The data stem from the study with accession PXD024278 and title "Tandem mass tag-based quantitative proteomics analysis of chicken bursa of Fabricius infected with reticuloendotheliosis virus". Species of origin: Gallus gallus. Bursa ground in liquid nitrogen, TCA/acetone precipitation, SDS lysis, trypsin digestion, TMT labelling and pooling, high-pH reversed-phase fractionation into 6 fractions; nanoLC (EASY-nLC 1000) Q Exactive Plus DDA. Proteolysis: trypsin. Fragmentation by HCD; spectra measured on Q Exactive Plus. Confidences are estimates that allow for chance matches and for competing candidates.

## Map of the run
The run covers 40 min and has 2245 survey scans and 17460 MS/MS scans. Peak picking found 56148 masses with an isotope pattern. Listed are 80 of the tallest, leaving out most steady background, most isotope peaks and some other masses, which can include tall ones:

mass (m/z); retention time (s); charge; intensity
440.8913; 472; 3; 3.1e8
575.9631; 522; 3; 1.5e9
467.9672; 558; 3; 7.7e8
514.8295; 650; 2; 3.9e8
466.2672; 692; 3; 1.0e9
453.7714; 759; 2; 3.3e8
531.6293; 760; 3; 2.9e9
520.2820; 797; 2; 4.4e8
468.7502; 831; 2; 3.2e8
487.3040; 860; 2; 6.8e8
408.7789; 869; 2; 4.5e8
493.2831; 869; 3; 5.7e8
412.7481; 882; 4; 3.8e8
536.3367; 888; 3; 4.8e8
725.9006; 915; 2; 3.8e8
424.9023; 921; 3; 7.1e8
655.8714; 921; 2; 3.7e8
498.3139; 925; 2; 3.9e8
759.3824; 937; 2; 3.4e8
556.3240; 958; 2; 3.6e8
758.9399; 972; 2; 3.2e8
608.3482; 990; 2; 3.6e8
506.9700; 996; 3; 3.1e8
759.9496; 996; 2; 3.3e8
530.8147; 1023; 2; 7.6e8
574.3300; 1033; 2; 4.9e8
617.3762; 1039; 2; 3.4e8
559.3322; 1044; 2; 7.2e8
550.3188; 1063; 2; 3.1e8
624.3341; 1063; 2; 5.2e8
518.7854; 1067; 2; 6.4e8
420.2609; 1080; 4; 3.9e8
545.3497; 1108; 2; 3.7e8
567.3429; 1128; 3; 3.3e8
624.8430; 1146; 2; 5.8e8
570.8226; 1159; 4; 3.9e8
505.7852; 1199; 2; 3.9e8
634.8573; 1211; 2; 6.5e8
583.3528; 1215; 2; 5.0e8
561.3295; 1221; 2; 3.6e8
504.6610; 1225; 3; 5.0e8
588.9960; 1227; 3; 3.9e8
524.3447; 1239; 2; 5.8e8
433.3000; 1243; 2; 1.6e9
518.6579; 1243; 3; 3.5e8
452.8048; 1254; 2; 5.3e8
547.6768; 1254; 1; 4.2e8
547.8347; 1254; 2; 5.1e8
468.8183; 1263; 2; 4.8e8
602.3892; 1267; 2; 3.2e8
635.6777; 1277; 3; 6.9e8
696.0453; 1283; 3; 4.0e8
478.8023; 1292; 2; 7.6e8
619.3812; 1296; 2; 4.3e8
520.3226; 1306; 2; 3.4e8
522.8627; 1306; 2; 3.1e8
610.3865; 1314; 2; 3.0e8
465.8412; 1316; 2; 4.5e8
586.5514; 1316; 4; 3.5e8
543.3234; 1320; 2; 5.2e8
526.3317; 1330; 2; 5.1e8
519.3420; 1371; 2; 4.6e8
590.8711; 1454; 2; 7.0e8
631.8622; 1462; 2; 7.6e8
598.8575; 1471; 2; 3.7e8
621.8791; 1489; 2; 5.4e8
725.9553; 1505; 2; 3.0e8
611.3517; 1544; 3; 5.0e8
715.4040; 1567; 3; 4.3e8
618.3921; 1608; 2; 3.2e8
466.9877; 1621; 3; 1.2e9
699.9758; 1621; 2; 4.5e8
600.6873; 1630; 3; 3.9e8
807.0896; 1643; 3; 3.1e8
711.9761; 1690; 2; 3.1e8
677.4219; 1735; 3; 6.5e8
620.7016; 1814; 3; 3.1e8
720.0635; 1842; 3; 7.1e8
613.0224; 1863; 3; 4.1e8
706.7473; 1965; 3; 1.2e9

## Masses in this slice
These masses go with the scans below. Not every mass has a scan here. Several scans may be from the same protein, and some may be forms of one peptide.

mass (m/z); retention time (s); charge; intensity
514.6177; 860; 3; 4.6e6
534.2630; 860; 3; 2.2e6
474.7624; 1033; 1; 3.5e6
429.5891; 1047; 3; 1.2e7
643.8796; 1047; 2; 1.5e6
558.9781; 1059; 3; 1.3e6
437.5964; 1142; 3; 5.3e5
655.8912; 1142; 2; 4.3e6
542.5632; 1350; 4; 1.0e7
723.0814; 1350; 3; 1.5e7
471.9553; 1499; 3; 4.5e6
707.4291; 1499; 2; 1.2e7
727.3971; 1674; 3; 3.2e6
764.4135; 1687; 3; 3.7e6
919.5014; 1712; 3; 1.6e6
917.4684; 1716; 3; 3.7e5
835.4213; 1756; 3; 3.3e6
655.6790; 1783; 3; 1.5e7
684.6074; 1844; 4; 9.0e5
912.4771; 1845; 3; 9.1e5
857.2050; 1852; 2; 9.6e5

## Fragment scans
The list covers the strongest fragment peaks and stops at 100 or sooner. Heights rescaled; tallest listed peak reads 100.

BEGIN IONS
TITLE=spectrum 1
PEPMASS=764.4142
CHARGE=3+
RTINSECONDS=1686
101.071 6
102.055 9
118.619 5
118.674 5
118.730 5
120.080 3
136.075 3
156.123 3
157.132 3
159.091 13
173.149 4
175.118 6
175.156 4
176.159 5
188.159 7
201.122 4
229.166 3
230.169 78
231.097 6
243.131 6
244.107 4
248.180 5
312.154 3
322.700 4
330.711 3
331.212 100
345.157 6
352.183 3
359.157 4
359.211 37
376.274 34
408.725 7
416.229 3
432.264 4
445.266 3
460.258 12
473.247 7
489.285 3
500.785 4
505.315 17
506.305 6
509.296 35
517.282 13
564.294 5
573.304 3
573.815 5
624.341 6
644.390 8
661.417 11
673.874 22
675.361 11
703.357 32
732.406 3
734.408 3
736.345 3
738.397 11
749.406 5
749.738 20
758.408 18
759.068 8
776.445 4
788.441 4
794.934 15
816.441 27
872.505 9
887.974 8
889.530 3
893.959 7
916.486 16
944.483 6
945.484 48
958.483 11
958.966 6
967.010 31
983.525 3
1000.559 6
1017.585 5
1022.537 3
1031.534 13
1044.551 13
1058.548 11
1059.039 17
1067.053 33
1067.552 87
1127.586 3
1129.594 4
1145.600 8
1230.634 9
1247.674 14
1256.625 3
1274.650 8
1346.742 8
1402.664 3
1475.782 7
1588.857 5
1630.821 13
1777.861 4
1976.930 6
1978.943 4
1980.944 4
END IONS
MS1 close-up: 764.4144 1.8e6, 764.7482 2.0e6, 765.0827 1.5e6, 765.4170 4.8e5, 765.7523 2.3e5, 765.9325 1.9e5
Candidate: (+229.16)-ETGWLEVTEQLDREK(+229.16)
P(correct): 0.99
Source protein: Cadherin-1 (CDH1, P08641)
Ion assignments: y3++ (331.212) | cleaved tag (230.169) | b6 (945.484) | b1 (359.211) | y6++ (509.296) | y1 (376.274) | b4 (703.357) | y14++ (967.010) | b5 (816.441) | y9++ (673.874) | p-H2O+++ (758.408) | y2 (505.315) | y13++ (916.486) | y11++ (794.934) | y8 (1247.674) | b3 (517.282) | b7 (1044.551) | b12 (1630.821) | immonium W (159.091) | b2 (460.258) | a4 (675.361) | y10++ (738.397) | y3 (661.417) | b14++ (958.483) | immonium E (102.055) | y5-NH3 (872.505) | y9 (1346.742) | y12++ (887.974) | y3-NH3 (644.390) | b8 (1145.600) | b9 (1274.650) | y10 (1475.782) | b13++ (893.959) | y8++ (624.341) | int. TGW (345.157) | y6-NH3 (1000.559) | int. LE (243.131) | immonium Q (101.071) | int. TE (231.097) | y7++ (573.815) | y6 (1017.585) | y11 (1588.857) | a2 (432.264) | y7-NH3 (1129.594) | y4 (776.445) | int. VT (201.122) | y6-NH3++ (500.785) | int. GW (244.107) | y3-NH3++ (322.700) | int. TEQ (359.157) | a3 (489.285) | y5 (889.530) | y5++ (445.266) | b9-H2O (1256.625) | b8-H2O (1127.586)

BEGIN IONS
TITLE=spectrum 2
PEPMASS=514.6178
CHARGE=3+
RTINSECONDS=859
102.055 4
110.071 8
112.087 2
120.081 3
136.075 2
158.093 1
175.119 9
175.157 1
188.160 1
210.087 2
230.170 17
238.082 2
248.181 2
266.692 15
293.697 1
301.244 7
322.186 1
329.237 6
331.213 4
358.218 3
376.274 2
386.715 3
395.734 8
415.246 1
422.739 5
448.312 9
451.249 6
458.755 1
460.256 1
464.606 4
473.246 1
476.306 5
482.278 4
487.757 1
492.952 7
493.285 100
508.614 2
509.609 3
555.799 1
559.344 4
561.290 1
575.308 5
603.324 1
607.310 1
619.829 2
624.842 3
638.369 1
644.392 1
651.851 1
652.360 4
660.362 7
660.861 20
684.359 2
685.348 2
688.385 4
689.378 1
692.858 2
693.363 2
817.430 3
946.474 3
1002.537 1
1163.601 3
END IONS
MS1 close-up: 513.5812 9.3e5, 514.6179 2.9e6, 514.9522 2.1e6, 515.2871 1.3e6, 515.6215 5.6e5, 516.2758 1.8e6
Candidate: (+229.16)-VFM(+15.99)EEEK(+229.16)R
P(correct): 0.95
Source protein: RING-type E3 ubiquitin transferase (TRIM25, A0A8V1AMT6)
Ion assignments: p-CH4SO+++ (493.285) | cleaved tag (230.170) | y2++ (266.692) | a2 (448.312) | y1 (175.119) | y4++ (395.734) | a1 (301.244) | b1 (329.237) | y5-H2O++ (451.249) | y7-CH4SO++ (575.308) | b2 (476.306) | b4-CH4SO (688.385) | immonium E (102.055) | y3++ (331.213) | b3-CH4SO (559.344) | immonium F (120.081) | b6-CH4SO (946.474) | b5-CH4SO (817.430) | p-H2O+++ (508.614) | b7++ (684.359) | immonium R-NH3 (112.087) | y3-NH3 (644.392) | y1-NH3 (158.093) | y5++ (460.256) | y6-CH4SO (1002.537) | y7++ (607.310)

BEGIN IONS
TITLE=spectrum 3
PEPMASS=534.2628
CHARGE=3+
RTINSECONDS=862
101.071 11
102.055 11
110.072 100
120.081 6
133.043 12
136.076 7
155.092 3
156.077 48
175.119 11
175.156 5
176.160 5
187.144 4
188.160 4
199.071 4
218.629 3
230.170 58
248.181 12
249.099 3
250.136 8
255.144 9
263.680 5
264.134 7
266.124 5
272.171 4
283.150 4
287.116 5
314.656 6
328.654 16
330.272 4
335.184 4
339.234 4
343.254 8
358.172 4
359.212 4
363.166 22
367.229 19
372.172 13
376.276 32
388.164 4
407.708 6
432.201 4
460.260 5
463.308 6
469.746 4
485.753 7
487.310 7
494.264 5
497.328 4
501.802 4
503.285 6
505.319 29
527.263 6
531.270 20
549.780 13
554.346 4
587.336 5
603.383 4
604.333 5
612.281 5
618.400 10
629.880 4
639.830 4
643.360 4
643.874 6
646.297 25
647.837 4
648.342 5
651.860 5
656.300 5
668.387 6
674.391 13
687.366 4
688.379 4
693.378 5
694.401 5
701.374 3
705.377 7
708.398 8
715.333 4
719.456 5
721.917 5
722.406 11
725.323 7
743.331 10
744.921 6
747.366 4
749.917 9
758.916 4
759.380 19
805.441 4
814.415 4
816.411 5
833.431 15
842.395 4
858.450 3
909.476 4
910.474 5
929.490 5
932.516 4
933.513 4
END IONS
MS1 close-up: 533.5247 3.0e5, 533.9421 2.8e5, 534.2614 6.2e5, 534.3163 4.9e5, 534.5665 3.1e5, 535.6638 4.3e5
Candidate: (+229.16)-HC(+57.02)ESVIDVC(+57.02)PR
P(correct): 0.99
Source protein: Neurogenic locus notch homolog protein 2 (NOTCH2, A0A8V0YRT4)
Ion assignments: immonium H (110.072) | cleaved tag (230.170) | y5 (646.297) | b4-H2O++ (363.166) | y4 (531.270) | b1 (367.229) | y6 (759.380) | b3++ (328.654) | b4++ (372.172) | immonium C(cam) (133.043) | y1 (175.119) | immonium E (102.055) | b4 (743.331) | y2-NH3 (255.144) | b4-H2O (725.323) | b2++ (264.134) | b2 (527.263) | b3 (656.300) | b5 (842.395) | y3 (432.201) | y2 (272.171) | a1 (339.234) | y7 (858.450)

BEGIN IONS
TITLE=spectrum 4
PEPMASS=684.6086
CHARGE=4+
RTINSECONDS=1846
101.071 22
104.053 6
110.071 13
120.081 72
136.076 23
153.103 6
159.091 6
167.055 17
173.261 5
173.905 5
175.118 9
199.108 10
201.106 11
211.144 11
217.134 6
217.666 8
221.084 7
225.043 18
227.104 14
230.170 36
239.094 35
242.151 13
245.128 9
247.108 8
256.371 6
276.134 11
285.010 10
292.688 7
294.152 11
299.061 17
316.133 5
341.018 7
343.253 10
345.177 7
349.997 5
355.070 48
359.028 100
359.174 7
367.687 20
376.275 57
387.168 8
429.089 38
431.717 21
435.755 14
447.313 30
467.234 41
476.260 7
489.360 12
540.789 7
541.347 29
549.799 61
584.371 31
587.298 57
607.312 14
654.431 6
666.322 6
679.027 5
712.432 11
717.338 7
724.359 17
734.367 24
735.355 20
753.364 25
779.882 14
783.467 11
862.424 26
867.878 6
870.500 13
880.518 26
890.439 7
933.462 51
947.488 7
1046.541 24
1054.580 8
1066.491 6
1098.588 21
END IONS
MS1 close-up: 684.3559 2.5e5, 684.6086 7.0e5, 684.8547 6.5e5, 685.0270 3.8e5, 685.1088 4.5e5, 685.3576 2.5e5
Candidate: (+229.16)-NN(+0.98)QFQALLQYADPMSAQHAK(+229.16) at M+1
P(correct): 0.40
Alternatives: (+229.16)-N(+0.98)NQFQALLQYADPMSAQHAK(+229.16) at M+1 [0.40]; (+229.16)-NNQ(+0.98)FQALLQYADPMSAQHAK(+229.16) at M+1 [0.10]
Source protein: Polypyrimidine tract-binding protein 1 (PTBP1, A0A8V1ABY0)
Ion assignments (best match): immonium F (120.081) | y8++ (549.799) | b3 (587.298) | y1 (376.275) | b6 (933.462) | cleaved tag (230.170) | y3 (584.371) | y2 (447.313) | b5 (862.424) | b7 (1046.541) | b4 (734.367) | immonium Y (136.076) | immonium Q (101.071) | y8 (1098.588) | y11++ (724.359) | y6++ (435.755) | y12-NH3++ (779.882) | y9++ (607.312) | int. LQ (242.151) | immonium H (110.071) | y6 (870.500) | y4 (712.432) | int. QF (276.134) | y5 (783.467) | int. PMSA (387.168) | y8-H2O++ (540.789) | b4-NH3 (717.338) | y3++ (292.688) | immonium M (104.053) | int. PMS (316.133)

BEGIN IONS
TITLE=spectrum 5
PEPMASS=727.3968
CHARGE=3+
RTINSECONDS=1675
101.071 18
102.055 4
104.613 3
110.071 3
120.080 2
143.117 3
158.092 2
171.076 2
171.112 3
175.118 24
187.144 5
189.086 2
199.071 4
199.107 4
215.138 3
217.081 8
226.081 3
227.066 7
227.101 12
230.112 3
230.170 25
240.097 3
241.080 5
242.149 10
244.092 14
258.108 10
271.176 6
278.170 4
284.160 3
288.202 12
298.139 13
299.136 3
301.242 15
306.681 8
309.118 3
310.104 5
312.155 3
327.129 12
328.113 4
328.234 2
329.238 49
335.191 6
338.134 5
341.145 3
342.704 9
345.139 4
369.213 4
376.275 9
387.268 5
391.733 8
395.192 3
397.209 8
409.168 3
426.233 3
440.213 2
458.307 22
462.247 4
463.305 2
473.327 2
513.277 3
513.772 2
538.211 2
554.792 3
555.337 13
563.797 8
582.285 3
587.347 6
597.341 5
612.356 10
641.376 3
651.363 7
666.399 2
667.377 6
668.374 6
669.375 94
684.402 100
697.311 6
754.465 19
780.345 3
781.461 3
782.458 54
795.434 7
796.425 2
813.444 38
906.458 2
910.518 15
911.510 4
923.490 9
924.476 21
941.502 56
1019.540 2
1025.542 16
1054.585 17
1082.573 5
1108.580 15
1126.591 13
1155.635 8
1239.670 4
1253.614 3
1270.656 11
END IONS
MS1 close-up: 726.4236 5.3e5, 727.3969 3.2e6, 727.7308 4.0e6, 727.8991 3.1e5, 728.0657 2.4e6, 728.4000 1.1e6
Candidate: (+229.16)-VPEGGLQDTLQEPEAVLR
P(correct): 0.99
Source protein: Coronin (RCJMB04_5k5, Q5ZLL2)
Ion assignments: y6 (684.402) | b5 (669.375) | y8 (941.502) | b6 (782.458) | b1 (329.238) | y7 (813.444) | cleaved tag (230.170) | y1 (175.118) | y4 (458.307) | y8-NH3 (924.476) | a6 (754.465) | immonium Q (101.071) | y9 (1054.585) | b8 (1025.542) | b7 (910.518) | a1 (301.242) | b9-H2O (1108.580) | int. QD (244.092) | b3 (555.337) | int. PEA (298.139) | b9 (1126.591) | y2 (288.202) | int. QDT-H2O (327.129) | int. PE (227.101) | y11 (1270.656) | int. LQ (242.149) | int. QE (258.108) | b4 (612.356) | y6++ (342.704) | y8-H2O (923.490) | int. DT (217.081) | y10 (1155.635) | int. PEAV (397.209) | y7-H2O (795.434) | b5-H2O (651.363) | y2-NH3 (271.176) | y5 (587.347) | y6-NH3 (667.377) | int. TL-CO (187.144) | y3 (387.268) | b10 (1239.670) | immonium E (102.055) | int. PE-CO (199.107) | int. QDT (345.139) | y8-H2O++ (462.247) | int. DT-H2O (199.071) | a5 (641.376) | int. GL (171.112) | int. QE-CO (230.112) | int. QE-H2O (240.097) | int. TL (215.138) | int. PEGGLQ (582.285) | int. PEGG (341.145) | int. GL-CO (143.117) | y1-NH3 (158.092) | int. DT-CO (189.086) | y7-NH3 (796.425)

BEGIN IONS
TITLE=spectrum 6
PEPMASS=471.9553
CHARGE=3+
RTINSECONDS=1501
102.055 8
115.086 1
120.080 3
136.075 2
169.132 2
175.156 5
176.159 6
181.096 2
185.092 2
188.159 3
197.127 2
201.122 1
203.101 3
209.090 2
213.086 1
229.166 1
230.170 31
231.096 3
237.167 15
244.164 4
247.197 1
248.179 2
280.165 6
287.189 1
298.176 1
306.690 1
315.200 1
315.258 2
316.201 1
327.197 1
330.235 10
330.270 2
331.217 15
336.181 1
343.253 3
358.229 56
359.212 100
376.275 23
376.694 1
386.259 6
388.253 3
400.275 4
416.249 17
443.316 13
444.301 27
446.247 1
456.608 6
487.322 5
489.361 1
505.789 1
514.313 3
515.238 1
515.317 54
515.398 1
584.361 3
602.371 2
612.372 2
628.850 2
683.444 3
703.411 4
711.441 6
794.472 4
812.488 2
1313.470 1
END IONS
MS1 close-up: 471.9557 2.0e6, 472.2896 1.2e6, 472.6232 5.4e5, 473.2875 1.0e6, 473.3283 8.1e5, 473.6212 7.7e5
Candidate: (+229.16)-WVPVTEPK(+229.16)
P(correct): 0.99
Source protein: B-cell CLL/lymphoma 7 protein family member A (BCL7A, A0A8V1A7H5)
Ion assignments: b2 (515.317) | cleaved tag (230.170) | y1 (376.275) | b1 (416.249) | y2++ (237.167) | immonium E (102.055) | int. PVT-H2O (280.165) | b4 (711.441) | a2 (487.322) | b5-H2O (794.472) | y4 (703.411) | y3-H2O (584.361) | a1 (388.253) | a4 (683.444) | b5 (812.488) | y3 (602.371) | b3 (612.372) | int. PVT (298.176)

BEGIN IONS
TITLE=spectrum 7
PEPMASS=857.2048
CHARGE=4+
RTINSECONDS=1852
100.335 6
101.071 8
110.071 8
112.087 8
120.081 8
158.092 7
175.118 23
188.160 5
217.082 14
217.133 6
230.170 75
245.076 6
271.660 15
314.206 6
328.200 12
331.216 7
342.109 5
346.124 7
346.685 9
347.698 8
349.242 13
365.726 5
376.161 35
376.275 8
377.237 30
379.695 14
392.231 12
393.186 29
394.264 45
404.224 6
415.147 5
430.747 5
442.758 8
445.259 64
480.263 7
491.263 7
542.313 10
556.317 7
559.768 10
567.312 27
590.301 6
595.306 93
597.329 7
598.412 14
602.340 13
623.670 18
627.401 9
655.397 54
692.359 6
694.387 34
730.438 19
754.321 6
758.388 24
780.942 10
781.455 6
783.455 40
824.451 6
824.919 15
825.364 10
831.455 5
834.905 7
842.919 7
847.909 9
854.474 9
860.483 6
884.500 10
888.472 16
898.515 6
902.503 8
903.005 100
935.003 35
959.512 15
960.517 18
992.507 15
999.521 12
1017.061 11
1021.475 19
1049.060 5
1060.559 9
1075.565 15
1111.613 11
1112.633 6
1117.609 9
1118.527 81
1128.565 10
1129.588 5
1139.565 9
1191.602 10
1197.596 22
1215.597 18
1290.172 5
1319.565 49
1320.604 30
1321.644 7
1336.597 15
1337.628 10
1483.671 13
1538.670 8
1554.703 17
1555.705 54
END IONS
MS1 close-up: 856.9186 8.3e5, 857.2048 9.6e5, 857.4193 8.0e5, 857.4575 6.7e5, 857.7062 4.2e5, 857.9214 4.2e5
Candidate: (+229.16)-TNPLQTDESLLDPFGAK(+229.16)PFHPPELM(+15.99)R at M+1
P(correct): 0.85
Alternatives: (+229.16)-TNPLQTDESLLDPFGAK(+229.16)PFHP(+15.99)PELMR at M+1 [0.05]; (+229.16)-TNPLQTDESLLDPFGAK(+229.16)PFHPP(+15.99)ELMR at M+1 [0.05]
Source protein: non-specific serine/threonine protein kinase (BMP2K, E1C764)
Ion assignments (best match): y14-CH4SO++ (903.005) | cleaved tag (230.170) | b2 (445.259) | b4 (655.397) | b5 (783.455) | y14++ (935.003) | y6-CH4SO (694.387) | y6 (758.388) | y1 (175.118) | b9-H2O (1197.596) | int. PFGAK(+229.16) (730.438) | y15-CH4SO++ (960.517) | b9 (1215.597) | y14+++ (623.670) | y9-CH4SO (1075.565) | y15++ (992.507) | y6++ (379.695) | b7 (999.521) | y16-CH4SO++ (1017.061) | b6 (884.500) | b8 (1128.565) | b3 (542.313) | y9 (1139.565) | a4 (627.401) | immonium F (120.081) | immonium Q (101.071) | immonium H (110.071) | immonium R-NH3 (112.087) | y6-CH4SO++ (347.698) | y1-NH3 (158.092) | y5-CH4SO (597.329) | b1 (331.216) | int. TDE (346.124) | int. SLL (314.206) | y16++ (1049.060)

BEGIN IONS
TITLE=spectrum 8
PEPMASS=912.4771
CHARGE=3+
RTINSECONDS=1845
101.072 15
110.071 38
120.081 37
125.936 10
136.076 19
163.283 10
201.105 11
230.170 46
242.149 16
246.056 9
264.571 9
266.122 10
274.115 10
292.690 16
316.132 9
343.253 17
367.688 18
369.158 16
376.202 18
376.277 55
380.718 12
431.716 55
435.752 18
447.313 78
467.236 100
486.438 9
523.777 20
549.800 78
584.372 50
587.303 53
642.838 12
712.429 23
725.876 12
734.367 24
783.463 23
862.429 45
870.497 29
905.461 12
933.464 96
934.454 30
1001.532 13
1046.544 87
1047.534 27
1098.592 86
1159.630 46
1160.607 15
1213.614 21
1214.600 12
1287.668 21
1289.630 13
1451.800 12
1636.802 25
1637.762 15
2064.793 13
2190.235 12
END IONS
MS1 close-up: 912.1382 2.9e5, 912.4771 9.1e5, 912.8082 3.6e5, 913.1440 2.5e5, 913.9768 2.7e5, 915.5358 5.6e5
Candidate: (+229.16)-N(+0.98)NQFQALLQYADPMSAQHAK(+229.16) at M+1
P(correct): 0.45
Alternatives: (+229.16)-NN(+0.98)QFQALLQYADPMSAQHAK(+229.16) at M+1 [0.35]; (+229.16)-NNQ(+0.98)FQALLQYADPMSAQHAK(+229.16) at M+1 [0.10]
Source protein: Polypyrimidine tract-binding protein 1 (PTBP1, A0A8V1ABY0)
Ion assignments (best match): b6 (933.464) | b7 (1046.544) | y8 (1098.592) | y2 (447.313) | y8++ (549.800) | y1 (376.277) | b3 (587.303) | y3 (584.372) | cleaved tag (230.170) | b8 (1159.630) | b5 (862.429) | immonium H (110.071) | immonium F (120.081) | y6 (870.497) | b12 (1636.802) | b4 (734.367) | y4 (712.429) | y5 (783.463) | y9 (1213.614) | immonium Y (136.076) | y6++ (435.752) | int. LQ (242.149) | y3++ (292.690) | immonium Q (101.072) | y7 (1001.532) | y10++ (642.838) | int. QH (266.122) | int. PMS (316.132)

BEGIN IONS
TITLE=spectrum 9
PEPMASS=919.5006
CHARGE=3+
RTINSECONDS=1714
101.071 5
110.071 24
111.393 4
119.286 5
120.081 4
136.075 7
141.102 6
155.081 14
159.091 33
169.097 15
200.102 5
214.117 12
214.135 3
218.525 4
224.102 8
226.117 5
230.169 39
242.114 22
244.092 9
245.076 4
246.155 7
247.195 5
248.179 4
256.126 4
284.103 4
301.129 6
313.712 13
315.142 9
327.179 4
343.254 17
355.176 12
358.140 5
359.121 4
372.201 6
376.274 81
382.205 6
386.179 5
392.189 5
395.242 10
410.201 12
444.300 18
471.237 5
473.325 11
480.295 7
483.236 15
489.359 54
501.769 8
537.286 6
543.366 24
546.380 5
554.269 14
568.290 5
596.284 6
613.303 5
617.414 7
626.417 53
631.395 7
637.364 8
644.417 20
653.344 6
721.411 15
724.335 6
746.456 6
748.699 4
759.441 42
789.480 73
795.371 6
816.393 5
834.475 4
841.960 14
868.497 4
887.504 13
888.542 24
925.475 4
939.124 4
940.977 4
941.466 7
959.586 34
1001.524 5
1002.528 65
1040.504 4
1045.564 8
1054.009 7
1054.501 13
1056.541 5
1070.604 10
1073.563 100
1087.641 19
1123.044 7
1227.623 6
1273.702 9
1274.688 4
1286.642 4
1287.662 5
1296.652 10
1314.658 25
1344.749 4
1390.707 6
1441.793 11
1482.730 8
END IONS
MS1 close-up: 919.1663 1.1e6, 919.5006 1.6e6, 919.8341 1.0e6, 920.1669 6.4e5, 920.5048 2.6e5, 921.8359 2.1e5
Candidate: (+229.16)-LTVTDQDAPGSPAWQAVYHIK(+229.16) at M+1
P(correct): 0.99
Source protein: Cadherin-1 (CDH1, P08641)
Ion assignments: b8 (1073.563) | y1 (376.274) | y4 (789.480) | b7 (1002.528) | y2 (489.359) | y3 (626.417) | b5 (759.441) | cleaved tag (230.169) | y6 (959.586) | immonium W (159.091) | b11 (1314.658) | b3 (543.366) | y5 (888.542) | immonium H (110.071) | int. PGS (242.114) | b4 (644.417) | y7 (1087.641) | b2 (444.300) | b1 (343.254) | int. AP (169.097) | y10++ (721.411) | int. PAWQ (483.236) | int. PG (155.081) | y13++ (841.960) | int. PAWQA (554.269) | y3++ (313.712) | b6 (887.504) | int. PAW (355.176) | int. PGSPA (410.201) | y10 (1441.793) | b11-H2O (1296.652) | y7-NH3 (1070.604) | y4++ (395.242) | int. WQ (315.142) | int. DQ (244.092) | int. PGS-H2O (224.102) | a8 (1045.564) | y8++ (637.364) | y6++ (480.295) | immonium Y (136.075) | b10 (1227.623) | int. PGSPAW (596.284) | int. YH (301.129) | int. AP-CO (141.102) | immonium Q (101.071) | int. QA (200.102) | int. APG (226.117) | y17++ (1056.541) | int. AWQ (386.179) | int. AVYH (471.237) | int. DQD (359.121) | y9 (1344.749) | int. SPA (256.126)

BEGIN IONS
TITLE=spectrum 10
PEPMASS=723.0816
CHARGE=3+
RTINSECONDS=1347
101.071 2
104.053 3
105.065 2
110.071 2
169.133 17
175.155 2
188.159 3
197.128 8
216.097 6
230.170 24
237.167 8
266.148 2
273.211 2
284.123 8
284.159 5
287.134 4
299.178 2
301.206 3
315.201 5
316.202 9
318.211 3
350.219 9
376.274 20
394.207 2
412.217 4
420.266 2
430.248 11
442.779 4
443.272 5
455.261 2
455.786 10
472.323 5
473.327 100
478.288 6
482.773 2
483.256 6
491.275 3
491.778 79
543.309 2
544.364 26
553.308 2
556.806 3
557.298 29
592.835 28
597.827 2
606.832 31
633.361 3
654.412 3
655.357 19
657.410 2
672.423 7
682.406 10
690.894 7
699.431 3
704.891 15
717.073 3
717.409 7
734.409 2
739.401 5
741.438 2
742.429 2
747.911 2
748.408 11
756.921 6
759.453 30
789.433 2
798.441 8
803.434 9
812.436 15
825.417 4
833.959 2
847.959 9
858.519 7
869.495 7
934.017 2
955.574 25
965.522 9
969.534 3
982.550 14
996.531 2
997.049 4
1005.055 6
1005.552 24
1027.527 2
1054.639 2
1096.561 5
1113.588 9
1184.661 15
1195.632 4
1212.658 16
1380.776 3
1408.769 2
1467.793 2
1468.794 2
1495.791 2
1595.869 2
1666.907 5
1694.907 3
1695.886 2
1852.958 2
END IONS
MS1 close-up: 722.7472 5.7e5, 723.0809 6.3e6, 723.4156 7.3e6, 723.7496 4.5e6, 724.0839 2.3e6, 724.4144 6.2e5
Candidate: (+229.16)-AELRPADMVPVSQAPK(+229.16)
P(correct): 0.99
Source protein: Coronin (RCJMB04_5k5, Q5ZLL2)
Ion assignments: y2 (473.327) | b7++ (491.778) | b9++ (606.832) | y5 (759.453) | b8++ (557.298) | y3 (544.364) | y7 (955.574) | cleaved tag (230.170) | y1 (376.274) | b10++ (655.357) | int. VP-CO (169.133) | b9 (1212.658) | b13++ (812.436) | a9 (1184.661) | b11++ (704.891) | b7 (982.550) | b12++ (748.408) | b2 (430.248) | b4-NH3 (682.406) | b14++ (847.959) | b7-NH3 (965.522) | b8 (1113.588) | b13-H2O++ (803.434) | b4++ (350.219) | int. VP (197.128) | int. PAD (284.123) | y2++ (237.167) | y14++ (869.495) | y6 (858.519) | p-NH3+++ (717.409) | y4 (672.423) | int. PVSQA (483.256) | y7++ (478.288) | int. SQ (216.097) | int. PVS (284.159) | b12-H2O++ (739.401) | a14 (1666.907) | b8-NH3 (1096.561) | b9-NH3 (1195.632) | int. PVSQ (412.217) | int. SQA (287.134) | p-H2O+++ (717.073) | b4 (699.431) | b14 (1694.907) | y4-H2O (654.412) | a11 (1380.776) | b1 (301.206) | immonium M (104.053) | immonium Q (101.071) | b11 (1408.769) | int. PVS-H2O (266.148) | y15++ (934.017) | y12 (1468.794) | y8 (1054.639) | a1 (273.211) | y5-NH3 (742.429) | y5-H2O (741.438) | b7-H2O++ (482.773) | b9-H2O++ (597.827)

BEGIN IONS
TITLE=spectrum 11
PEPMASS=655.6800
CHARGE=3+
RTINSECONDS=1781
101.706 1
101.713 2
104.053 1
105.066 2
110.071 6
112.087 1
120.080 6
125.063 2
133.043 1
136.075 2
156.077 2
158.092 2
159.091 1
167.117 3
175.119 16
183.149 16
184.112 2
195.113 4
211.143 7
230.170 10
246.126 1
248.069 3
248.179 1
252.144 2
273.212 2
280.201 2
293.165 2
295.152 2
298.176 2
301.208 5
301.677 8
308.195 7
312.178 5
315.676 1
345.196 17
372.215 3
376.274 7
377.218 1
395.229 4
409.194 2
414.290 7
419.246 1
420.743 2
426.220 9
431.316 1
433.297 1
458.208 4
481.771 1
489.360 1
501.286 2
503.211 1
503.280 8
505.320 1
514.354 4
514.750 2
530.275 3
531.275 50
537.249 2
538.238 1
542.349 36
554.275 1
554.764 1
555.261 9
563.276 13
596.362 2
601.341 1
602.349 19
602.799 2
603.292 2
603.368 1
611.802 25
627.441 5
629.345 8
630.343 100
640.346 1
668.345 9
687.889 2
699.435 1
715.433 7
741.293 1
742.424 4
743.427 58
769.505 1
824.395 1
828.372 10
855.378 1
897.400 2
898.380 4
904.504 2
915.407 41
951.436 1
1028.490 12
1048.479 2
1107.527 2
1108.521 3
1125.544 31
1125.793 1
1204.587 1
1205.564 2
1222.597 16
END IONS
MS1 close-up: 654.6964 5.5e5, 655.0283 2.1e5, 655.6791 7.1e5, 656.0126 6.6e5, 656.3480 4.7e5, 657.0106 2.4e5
Candidate: (+229.16)-DWVIPPISC(+57.02)LENHR
P(correct): 0.99
Source protein: Cadherin-1 (CDH1, P08641)
Ion assignments: b3 (630.343) | b4 (743.427) | b2 (531.275) | y7 (915.407) | y9 (1125.544) | y10++ (611.802) | a3 (602.349) | b1 (345.196) | y10 (1222.597) | y1 (175.119) | int. IP-CO (183.149) | y9++ (563.276) | y8 (1028.490) | cleaved tag (230.170) | y6 (828.372) | y4 (555.261) | y5 (668.345) | y3 (426.220) | a2 (503.280) | int. IPP (308.195) | a4 (715.433) | int. IP (211.143) | immonium H (110.071) | y2 (312.178) | int. PP (195.113) | y7++ (458.208) | y7-NH3 (898.380) | int. PPIS (395.229) | y9-NH3 (1108.521) | int. PP-CO (167.117) | int. SC(+57.02) (248.069) | y3-NH3 (409.194) | y10-H2O++ (602.799) | y10-NH3++ (603.292) | y10-NH3 (1205.564) | int. PIS (298.176) | y4-H2O (537.249) | y1-NH3 (158.092) | y9-H2O (1107.527) | y2-NH3 (295.152) | y7-H2O (897.400) | y8++ (514.750) | y9-H2O++ (554.275) | immonium R-NH3 (112.087) | y9-NH3++ (554.764) | immonium C(cam) (133.043) | y4-NH3 (538.238) | immonium W (159.091) | y10-H2O (1204.587)

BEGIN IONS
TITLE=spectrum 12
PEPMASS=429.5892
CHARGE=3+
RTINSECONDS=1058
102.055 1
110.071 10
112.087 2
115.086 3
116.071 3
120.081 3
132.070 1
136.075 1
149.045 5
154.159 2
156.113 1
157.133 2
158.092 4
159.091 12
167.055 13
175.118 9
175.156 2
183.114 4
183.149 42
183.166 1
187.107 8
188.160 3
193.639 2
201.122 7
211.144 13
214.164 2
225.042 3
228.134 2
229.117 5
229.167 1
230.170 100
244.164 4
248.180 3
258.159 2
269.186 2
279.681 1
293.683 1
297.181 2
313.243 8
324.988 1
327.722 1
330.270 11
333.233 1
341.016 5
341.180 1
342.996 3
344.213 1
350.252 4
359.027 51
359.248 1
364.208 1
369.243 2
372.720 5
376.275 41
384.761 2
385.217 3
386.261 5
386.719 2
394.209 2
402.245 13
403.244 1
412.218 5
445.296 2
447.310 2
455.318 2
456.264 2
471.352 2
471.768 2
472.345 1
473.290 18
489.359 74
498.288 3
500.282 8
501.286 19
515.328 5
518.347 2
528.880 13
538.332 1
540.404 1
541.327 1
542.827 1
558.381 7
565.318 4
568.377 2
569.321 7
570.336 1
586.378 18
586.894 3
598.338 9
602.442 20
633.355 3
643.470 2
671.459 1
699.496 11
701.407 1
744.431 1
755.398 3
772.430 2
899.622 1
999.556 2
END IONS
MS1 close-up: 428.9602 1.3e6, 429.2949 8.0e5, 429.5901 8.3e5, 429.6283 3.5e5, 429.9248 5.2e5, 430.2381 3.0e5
Candidate: (+229.16)-REAWIGGLR
P(correct): 0.90
Source protein: Coronin (RCJMB04_5k5, Q5ZLL2)
Ion assignments: cleaved tag (230.170) | y4 (402.245) | immonium W (159.091) | y1 (175.118) | b7++ (500.282) | b3-NH3 (569.321) | y5 (515.328) | y1-NH3 (158.092) | b4-NH3 (755.398) | b2-NH3 (498.288) | y4-NH3 (385.217) | b4 (772.430) | immonium R-NH3 (112.087) | b7 (999.556) | b4++ (386.719) | b2++ (258.159) | b6++ (471.768) | b1++ (193.639) | immonium E (102.055) | b3++ (293.683) | a4 (744.431) | y6 (701.407)
Apparently also in the isolation window: (+229.16)-ATALPLLK(+229.16), 3+, precursor 428.96. Ions: y1 (376.275) | b3 (473.290) | y2 (489.359) | b4 (586.378) | y3 (602.442) | y4 (699.496)

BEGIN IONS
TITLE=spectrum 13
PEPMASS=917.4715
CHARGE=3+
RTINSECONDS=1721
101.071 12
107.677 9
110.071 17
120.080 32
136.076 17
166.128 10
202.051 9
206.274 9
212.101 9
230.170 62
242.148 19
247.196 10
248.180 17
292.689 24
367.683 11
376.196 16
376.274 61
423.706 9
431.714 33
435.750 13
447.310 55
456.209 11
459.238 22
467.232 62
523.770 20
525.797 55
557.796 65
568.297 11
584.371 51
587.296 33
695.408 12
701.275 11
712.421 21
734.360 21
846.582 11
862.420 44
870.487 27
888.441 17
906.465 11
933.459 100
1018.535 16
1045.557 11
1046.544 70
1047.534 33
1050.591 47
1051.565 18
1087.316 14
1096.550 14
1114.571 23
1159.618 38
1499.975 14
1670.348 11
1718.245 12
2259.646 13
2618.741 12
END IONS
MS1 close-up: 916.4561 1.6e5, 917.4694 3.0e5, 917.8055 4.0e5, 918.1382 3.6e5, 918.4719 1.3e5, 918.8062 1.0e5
Candidate: (+229.16)-NN(+0.98)QFQALLQYADPM(+15.99)SAQHAK(+229.16)
P(correct): 0.50
Alternatives: (+229.16)-N(+0.98)NQFQALLQYADPM(+15.99)SAQHAK(+229.16) [0.45]; (+229.16)-N(+0.98)NQFQALLQYADP(+15.99)MSAQHAK(+229.16) [0.05]
Source protein: Polypyrimidine tract-binding protein 1 (PTBP1, A0A8V1ABY0)
Ion assignments (best match): b6 (933.459) | b7 (1046.544) | y8++ (557.796) | cleaved tag (230.170) | y1 (376.274) | y8-CH4SO++ (525.797) | y2 (447.310) | y3 (584.371) | b5 (862.420) | b8 (1159.618) | b3 (587.296) | immonium F (120.080) | y6 (870.487) | y3++ (292.689) | y8 (1114.571) | b2 (459.238) | b4 (734.360) | y4 (712.421) | int. LQ (242.148) | immonium H (110.071) | immonium Y (136.076) | y8-H2O (1096.550) | y6++ (435.750) | y4-NH3 (695.408) | immonium Q (101.071)

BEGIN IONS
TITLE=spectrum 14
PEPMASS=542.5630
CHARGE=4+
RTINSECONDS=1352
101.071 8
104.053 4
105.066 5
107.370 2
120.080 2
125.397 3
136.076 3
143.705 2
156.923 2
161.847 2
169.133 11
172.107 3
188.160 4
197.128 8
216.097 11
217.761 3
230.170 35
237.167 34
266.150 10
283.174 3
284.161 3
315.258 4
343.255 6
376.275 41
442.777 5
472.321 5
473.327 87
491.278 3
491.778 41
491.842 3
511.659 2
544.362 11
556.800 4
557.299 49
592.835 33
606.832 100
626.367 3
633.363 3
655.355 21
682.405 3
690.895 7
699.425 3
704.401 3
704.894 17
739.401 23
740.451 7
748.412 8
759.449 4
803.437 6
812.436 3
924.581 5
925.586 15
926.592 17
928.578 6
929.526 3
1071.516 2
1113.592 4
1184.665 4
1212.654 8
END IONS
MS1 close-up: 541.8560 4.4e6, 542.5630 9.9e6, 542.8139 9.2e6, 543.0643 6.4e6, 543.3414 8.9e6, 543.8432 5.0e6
The same neutral mass as scan 10, in a different charge state and at about the same time. The peaks in common include that scan's b11++, b12++, b13++, y1, y2, y2++, y3 and y5.
Candidate: (+229.16)-AELRPADMVPVSQAPK(+229.16)
P(correct): 0.99
Source protein: Coronin (RCJMB04_5k5, Q5ZLL2)
Ion assignments: b9++ (606.832) | y2 (473.327) | b8++ (557.299) | y1 (376.275) | b7++ (491.778) | cleaved tag (230.170) | y2++ (237.167) | b12-H2O++ (739.401) | b10++ (655.355) | b11++ (704.894) | int. SQ (216.097) | int. VP-CO (169.133) | y3 (544.362) | int. PVS-H2O (266.150) | b12++ (748.412) | int. VP (197.128) | b9 (1212.654) | immonium Q (101.071) | b13-H2O++ (803.437) | a9 (1184.665) | b8 (1113.592) | immonium M (104.053) | y5 (759.449) | b13++ (812.436) | int. PVS (284.161) | b4 (699.425) | b4-NH3 (682.405)

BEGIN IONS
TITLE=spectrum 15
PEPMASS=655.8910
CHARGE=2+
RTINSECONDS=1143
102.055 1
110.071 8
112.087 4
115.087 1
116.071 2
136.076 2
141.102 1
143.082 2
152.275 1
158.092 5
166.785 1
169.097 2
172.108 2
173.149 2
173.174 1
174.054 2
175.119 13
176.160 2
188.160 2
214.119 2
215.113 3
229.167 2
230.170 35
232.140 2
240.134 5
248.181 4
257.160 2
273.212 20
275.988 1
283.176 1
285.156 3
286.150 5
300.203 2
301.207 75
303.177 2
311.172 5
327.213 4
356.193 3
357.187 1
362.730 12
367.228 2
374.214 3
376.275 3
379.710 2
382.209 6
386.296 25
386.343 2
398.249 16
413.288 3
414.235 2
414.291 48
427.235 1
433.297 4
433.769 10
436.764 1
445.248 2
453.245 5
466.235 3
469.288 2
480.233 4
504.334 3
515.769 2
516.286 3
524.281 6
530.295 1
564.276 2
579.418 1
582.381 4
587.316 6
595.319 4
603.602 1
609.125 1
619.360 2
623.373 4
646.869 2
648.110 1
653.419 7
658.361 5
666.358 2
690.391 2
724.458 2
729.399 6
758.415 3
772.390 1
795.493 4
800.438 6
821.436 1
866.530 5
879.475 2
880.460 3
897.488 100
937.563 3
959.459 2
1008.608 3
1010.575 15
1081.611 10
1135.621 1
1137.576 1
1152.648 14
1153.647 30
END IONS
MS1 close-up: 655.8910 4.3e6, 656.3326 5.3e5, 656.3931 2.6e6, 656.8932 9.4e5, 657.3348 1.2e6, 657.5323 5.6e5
Candidate: (+229.16)-AIPAAAAAAAAGR
P(correct): 0.99
Source protein: Polypyrimidine tract-binding protein 1 (PTBP1, A0A8V1ABY0)
Ion assignments: y11 (897.488) | b1 (301.207) | b2 (414.291) | cleaved tag (230.170) | a2 (386.296) | a1 (273.212) | y12 (1010.575) | y1 (175.119) | b5 (653.419) | int. PAAAA (382.209) | y10 (800.438) | y9 (729.399) | y8 (658.361) | int. PAA (240.134) | y3-NH3 (286.150) | y1-NH3 (158.092) | b8 (866.530) | int. PAAA (311.172) | int. PAAAAA (453.245) | immonium R-NH3 (112.087) | b4 (582.381) | b7 (795.493) | y2-NH3 (215.113) | y11-NH3 (880.460) | b9 (937.563) | y4 (374.214) | b10 (1008.608) | y6 (516.286) | int. AAAA (285.156) | int. PA (169.097) | y5 (445.248) | int. AA (143.082) | y3 (303.177) | b6 (724.458) | int. AAA (214.119) | y2 (232.140) | int. AA-CO (115.087) | y4-NH3 (357.187) | int. PA-CO (141.102)

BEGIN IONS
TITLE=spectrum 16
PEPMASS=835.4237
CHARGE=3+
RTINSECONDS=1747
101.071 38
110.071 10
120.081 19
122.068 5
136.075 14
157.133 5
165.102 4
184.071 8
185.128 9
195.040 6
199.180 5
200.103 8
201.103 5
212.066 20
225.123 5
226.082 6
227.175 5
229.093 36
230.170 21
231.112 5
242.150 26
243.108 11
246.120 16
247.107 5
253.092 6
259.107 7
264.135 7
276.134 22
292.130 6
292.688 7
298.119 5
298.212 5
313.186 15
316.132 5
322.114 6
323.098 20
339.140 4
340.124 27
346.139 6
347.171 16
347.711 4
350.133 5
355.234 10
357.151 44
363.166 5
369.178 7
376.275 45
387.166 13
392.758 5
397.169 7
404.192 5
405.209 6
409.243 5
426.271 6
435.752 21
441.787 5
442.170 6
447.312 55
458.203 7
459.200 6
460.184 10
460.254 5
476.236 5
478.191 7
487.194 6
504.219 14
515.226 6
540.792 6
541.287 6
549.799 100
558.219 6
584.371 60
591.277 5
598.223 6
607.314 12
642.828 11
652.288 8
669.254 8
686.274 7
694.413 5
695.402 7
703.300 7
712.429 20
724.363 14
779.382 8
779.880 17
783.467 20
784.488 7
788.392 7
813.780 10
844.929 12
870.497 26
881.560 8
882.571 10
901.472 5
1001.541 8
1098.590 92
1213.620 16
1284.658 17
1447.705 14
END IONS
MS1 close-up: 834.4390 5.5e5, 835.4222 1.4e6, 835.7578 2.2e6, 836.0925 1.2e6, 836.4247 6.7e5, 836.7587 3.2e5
Candidate: NNQFQALLQYADPMSAQHAK(+229.16)
P(correct): 0.99
Source protein: Polypyrimidine tract-binding protein 1 (PTBP1, A0A8V1ABY0)
Ion assignments: y8++ (549.799) | y8 (1098.590) | y3 (584.371) | y2 (447.312) | y1 (376.275) | b3 (357.151) | immonium Q (101.071) | b2 (229.093) | b3-NH3 (340.124) | int. LQ (242.150) | y6 (870.497) | int. QF (276.134) | cleaved tag (230.170) | y6++ (435.752) | b2-NH3 (212.066) | y5 (783.467) | y4 (712.429) | immonium F (120.081) | y10 (1284.658) | y12-NH3++ (779.880) | y9 (1213.620) | int. FQA (347.171) | int. QAL (313.186) | y11++ (724.363) | immonium Y (136.075) | b4 (504.219) | y11 (1447.705) | y9++ (607.314) | y13++ (844.929) | int. NQ (243.108) | y10++ (642.828) | immonium H (110.071) | int. LLQ (355.234) | int. AL (185.128) | y12-H2O++ (779.382) | int. PMSAQH (652.288) | int. QA (200.103) | y7 (1001.541) | int. QY-CO (264.135) | y4-NH3 (695.402) | int. QYAD (478.191) | y3++ (292.688) | y12++ (788.392) | y8-NH3++ (541.287) | int. LQY (405.209) | int. PMSAQ (515.226) | b4-NH3 (487.194) | y8-H2O++ (540.792) | int. QY (292.130) | int. QALL (426.271) | int. PMS (316.132) | y14++ (901.472) | int. YAD (350.133) | int. LL-CO (199.180) | int. FQAL (460.254) | int. QYA (363.166) | int. QFQ (404.192) | int. ALL (298.212) | int. AL-CO (157.133) | int. PMS-H2O (298.119) | int. LL (227.175) | b3-H2O (339.140)

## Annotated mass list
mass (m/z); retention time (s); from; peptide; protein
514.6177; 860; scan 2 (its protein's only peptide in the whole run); (+229.16)-VFM(+15.99)EEEK(+229.16)R; TRIM25 (rests on one peptide)
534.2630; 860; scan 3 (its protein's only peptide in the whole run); (+229.16)-HC(+57.02)ESVIDVC(+57.02)PR; NOTCH2 (rests on one peptide)
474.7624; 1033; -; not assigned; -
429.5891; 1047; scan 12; (+229.16)-REAWIGGLR; Coronin (Q5ZLL2)
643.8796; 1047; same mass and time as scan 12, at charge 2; (+229.16)-REAWIGGLR; Coronin (Q5ZLL2)
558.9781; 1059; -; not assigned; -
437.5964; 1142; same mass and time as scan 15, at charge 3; (+229.16)-AIPAAAAAAAAGR; PTBP1
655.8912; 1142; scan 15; (+229.16)-AIPAAAAAAAAGR; PTBP1
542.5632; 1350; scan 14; (+229.16)-AELRPADMVPVSQAPK(+229.16); Coronin (Q5ZLL2)
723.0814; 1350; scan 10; (+229.16)-AELRPADMVPVSQAPK(+229.16); Coronin (Q5ZLL2)
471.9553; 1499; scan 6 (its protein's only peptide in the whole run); (+229.16)-WVPVTEPK(+229.16); BCL7A (rests on one peptide)
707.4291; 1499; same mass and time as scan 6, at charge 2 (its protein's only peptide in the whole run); (+229.16)-WVPVTEPK(+229.16); BCL7A (rests on one peptide)
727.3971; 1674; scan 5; (+229.16)-VPEGGLQDTLQEPEAVLR; Coronin (Q5ZLL2)
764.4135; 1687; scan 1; (+229.16)-ETGWLEVTEQLDREK(+229.16); CDH1
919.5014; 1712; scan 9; (+229.16)-LTVTDQDAPGSPAWQAVYHIK(+229.16) at M+1; CDH1
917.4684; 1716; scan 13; (+229.16)-NN(+0.98)QFQALLQYADPM(+15.99)SAQHAK(+229.16) (site uncertain); PTBP1
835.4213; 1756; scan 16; NNQFQALLQYADPMSAQHAK(+229.16); PTBP1
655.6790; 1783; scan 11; (+229.16)-DWVIPPISC(+57.02)LENHR; CDH1
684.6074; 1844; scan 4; (+229.16)-NN(+0.98)QFQALLQYADPMSAQHAK(+229.16) at M+1 (uncertain); PTBP1
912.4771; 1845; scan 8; (+229.16)-N(+0.98)NQFQALLQYADPMSAQHAK(+229.16) at M+1 (uncertain); PTBP1
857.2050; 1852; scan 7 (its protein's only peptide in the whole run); (+229.16)-TNPLQTDESLLDPFGAK(+229.16)PFHPPELM(+15.99)R at M+1 (site uncertain); BMP2K (rests on one peptide)

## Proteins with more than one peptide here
- Scans 1, 9 and 11: 3 peptides of Cadherin-1 (CDH1, P08641). These scans cover residues 161-174, 216-230 and 402-422 of its 887 residues.
- Scans 4, 8, 13, 15 and 16: 2 peptides of Polypyrimidine tract-binding protein 1 (PTBP1, A0A8V1ABY0). These scans cover residues 219-238 and 342-354 of its 560 residues.
- Scans 5, 10, 12 and 14: 3 peptides of Coronin (RCJMB04_5k5, Q5ZLL2). These scans cover residues 19-27, 572-589 and 853-868 of its 923 residues.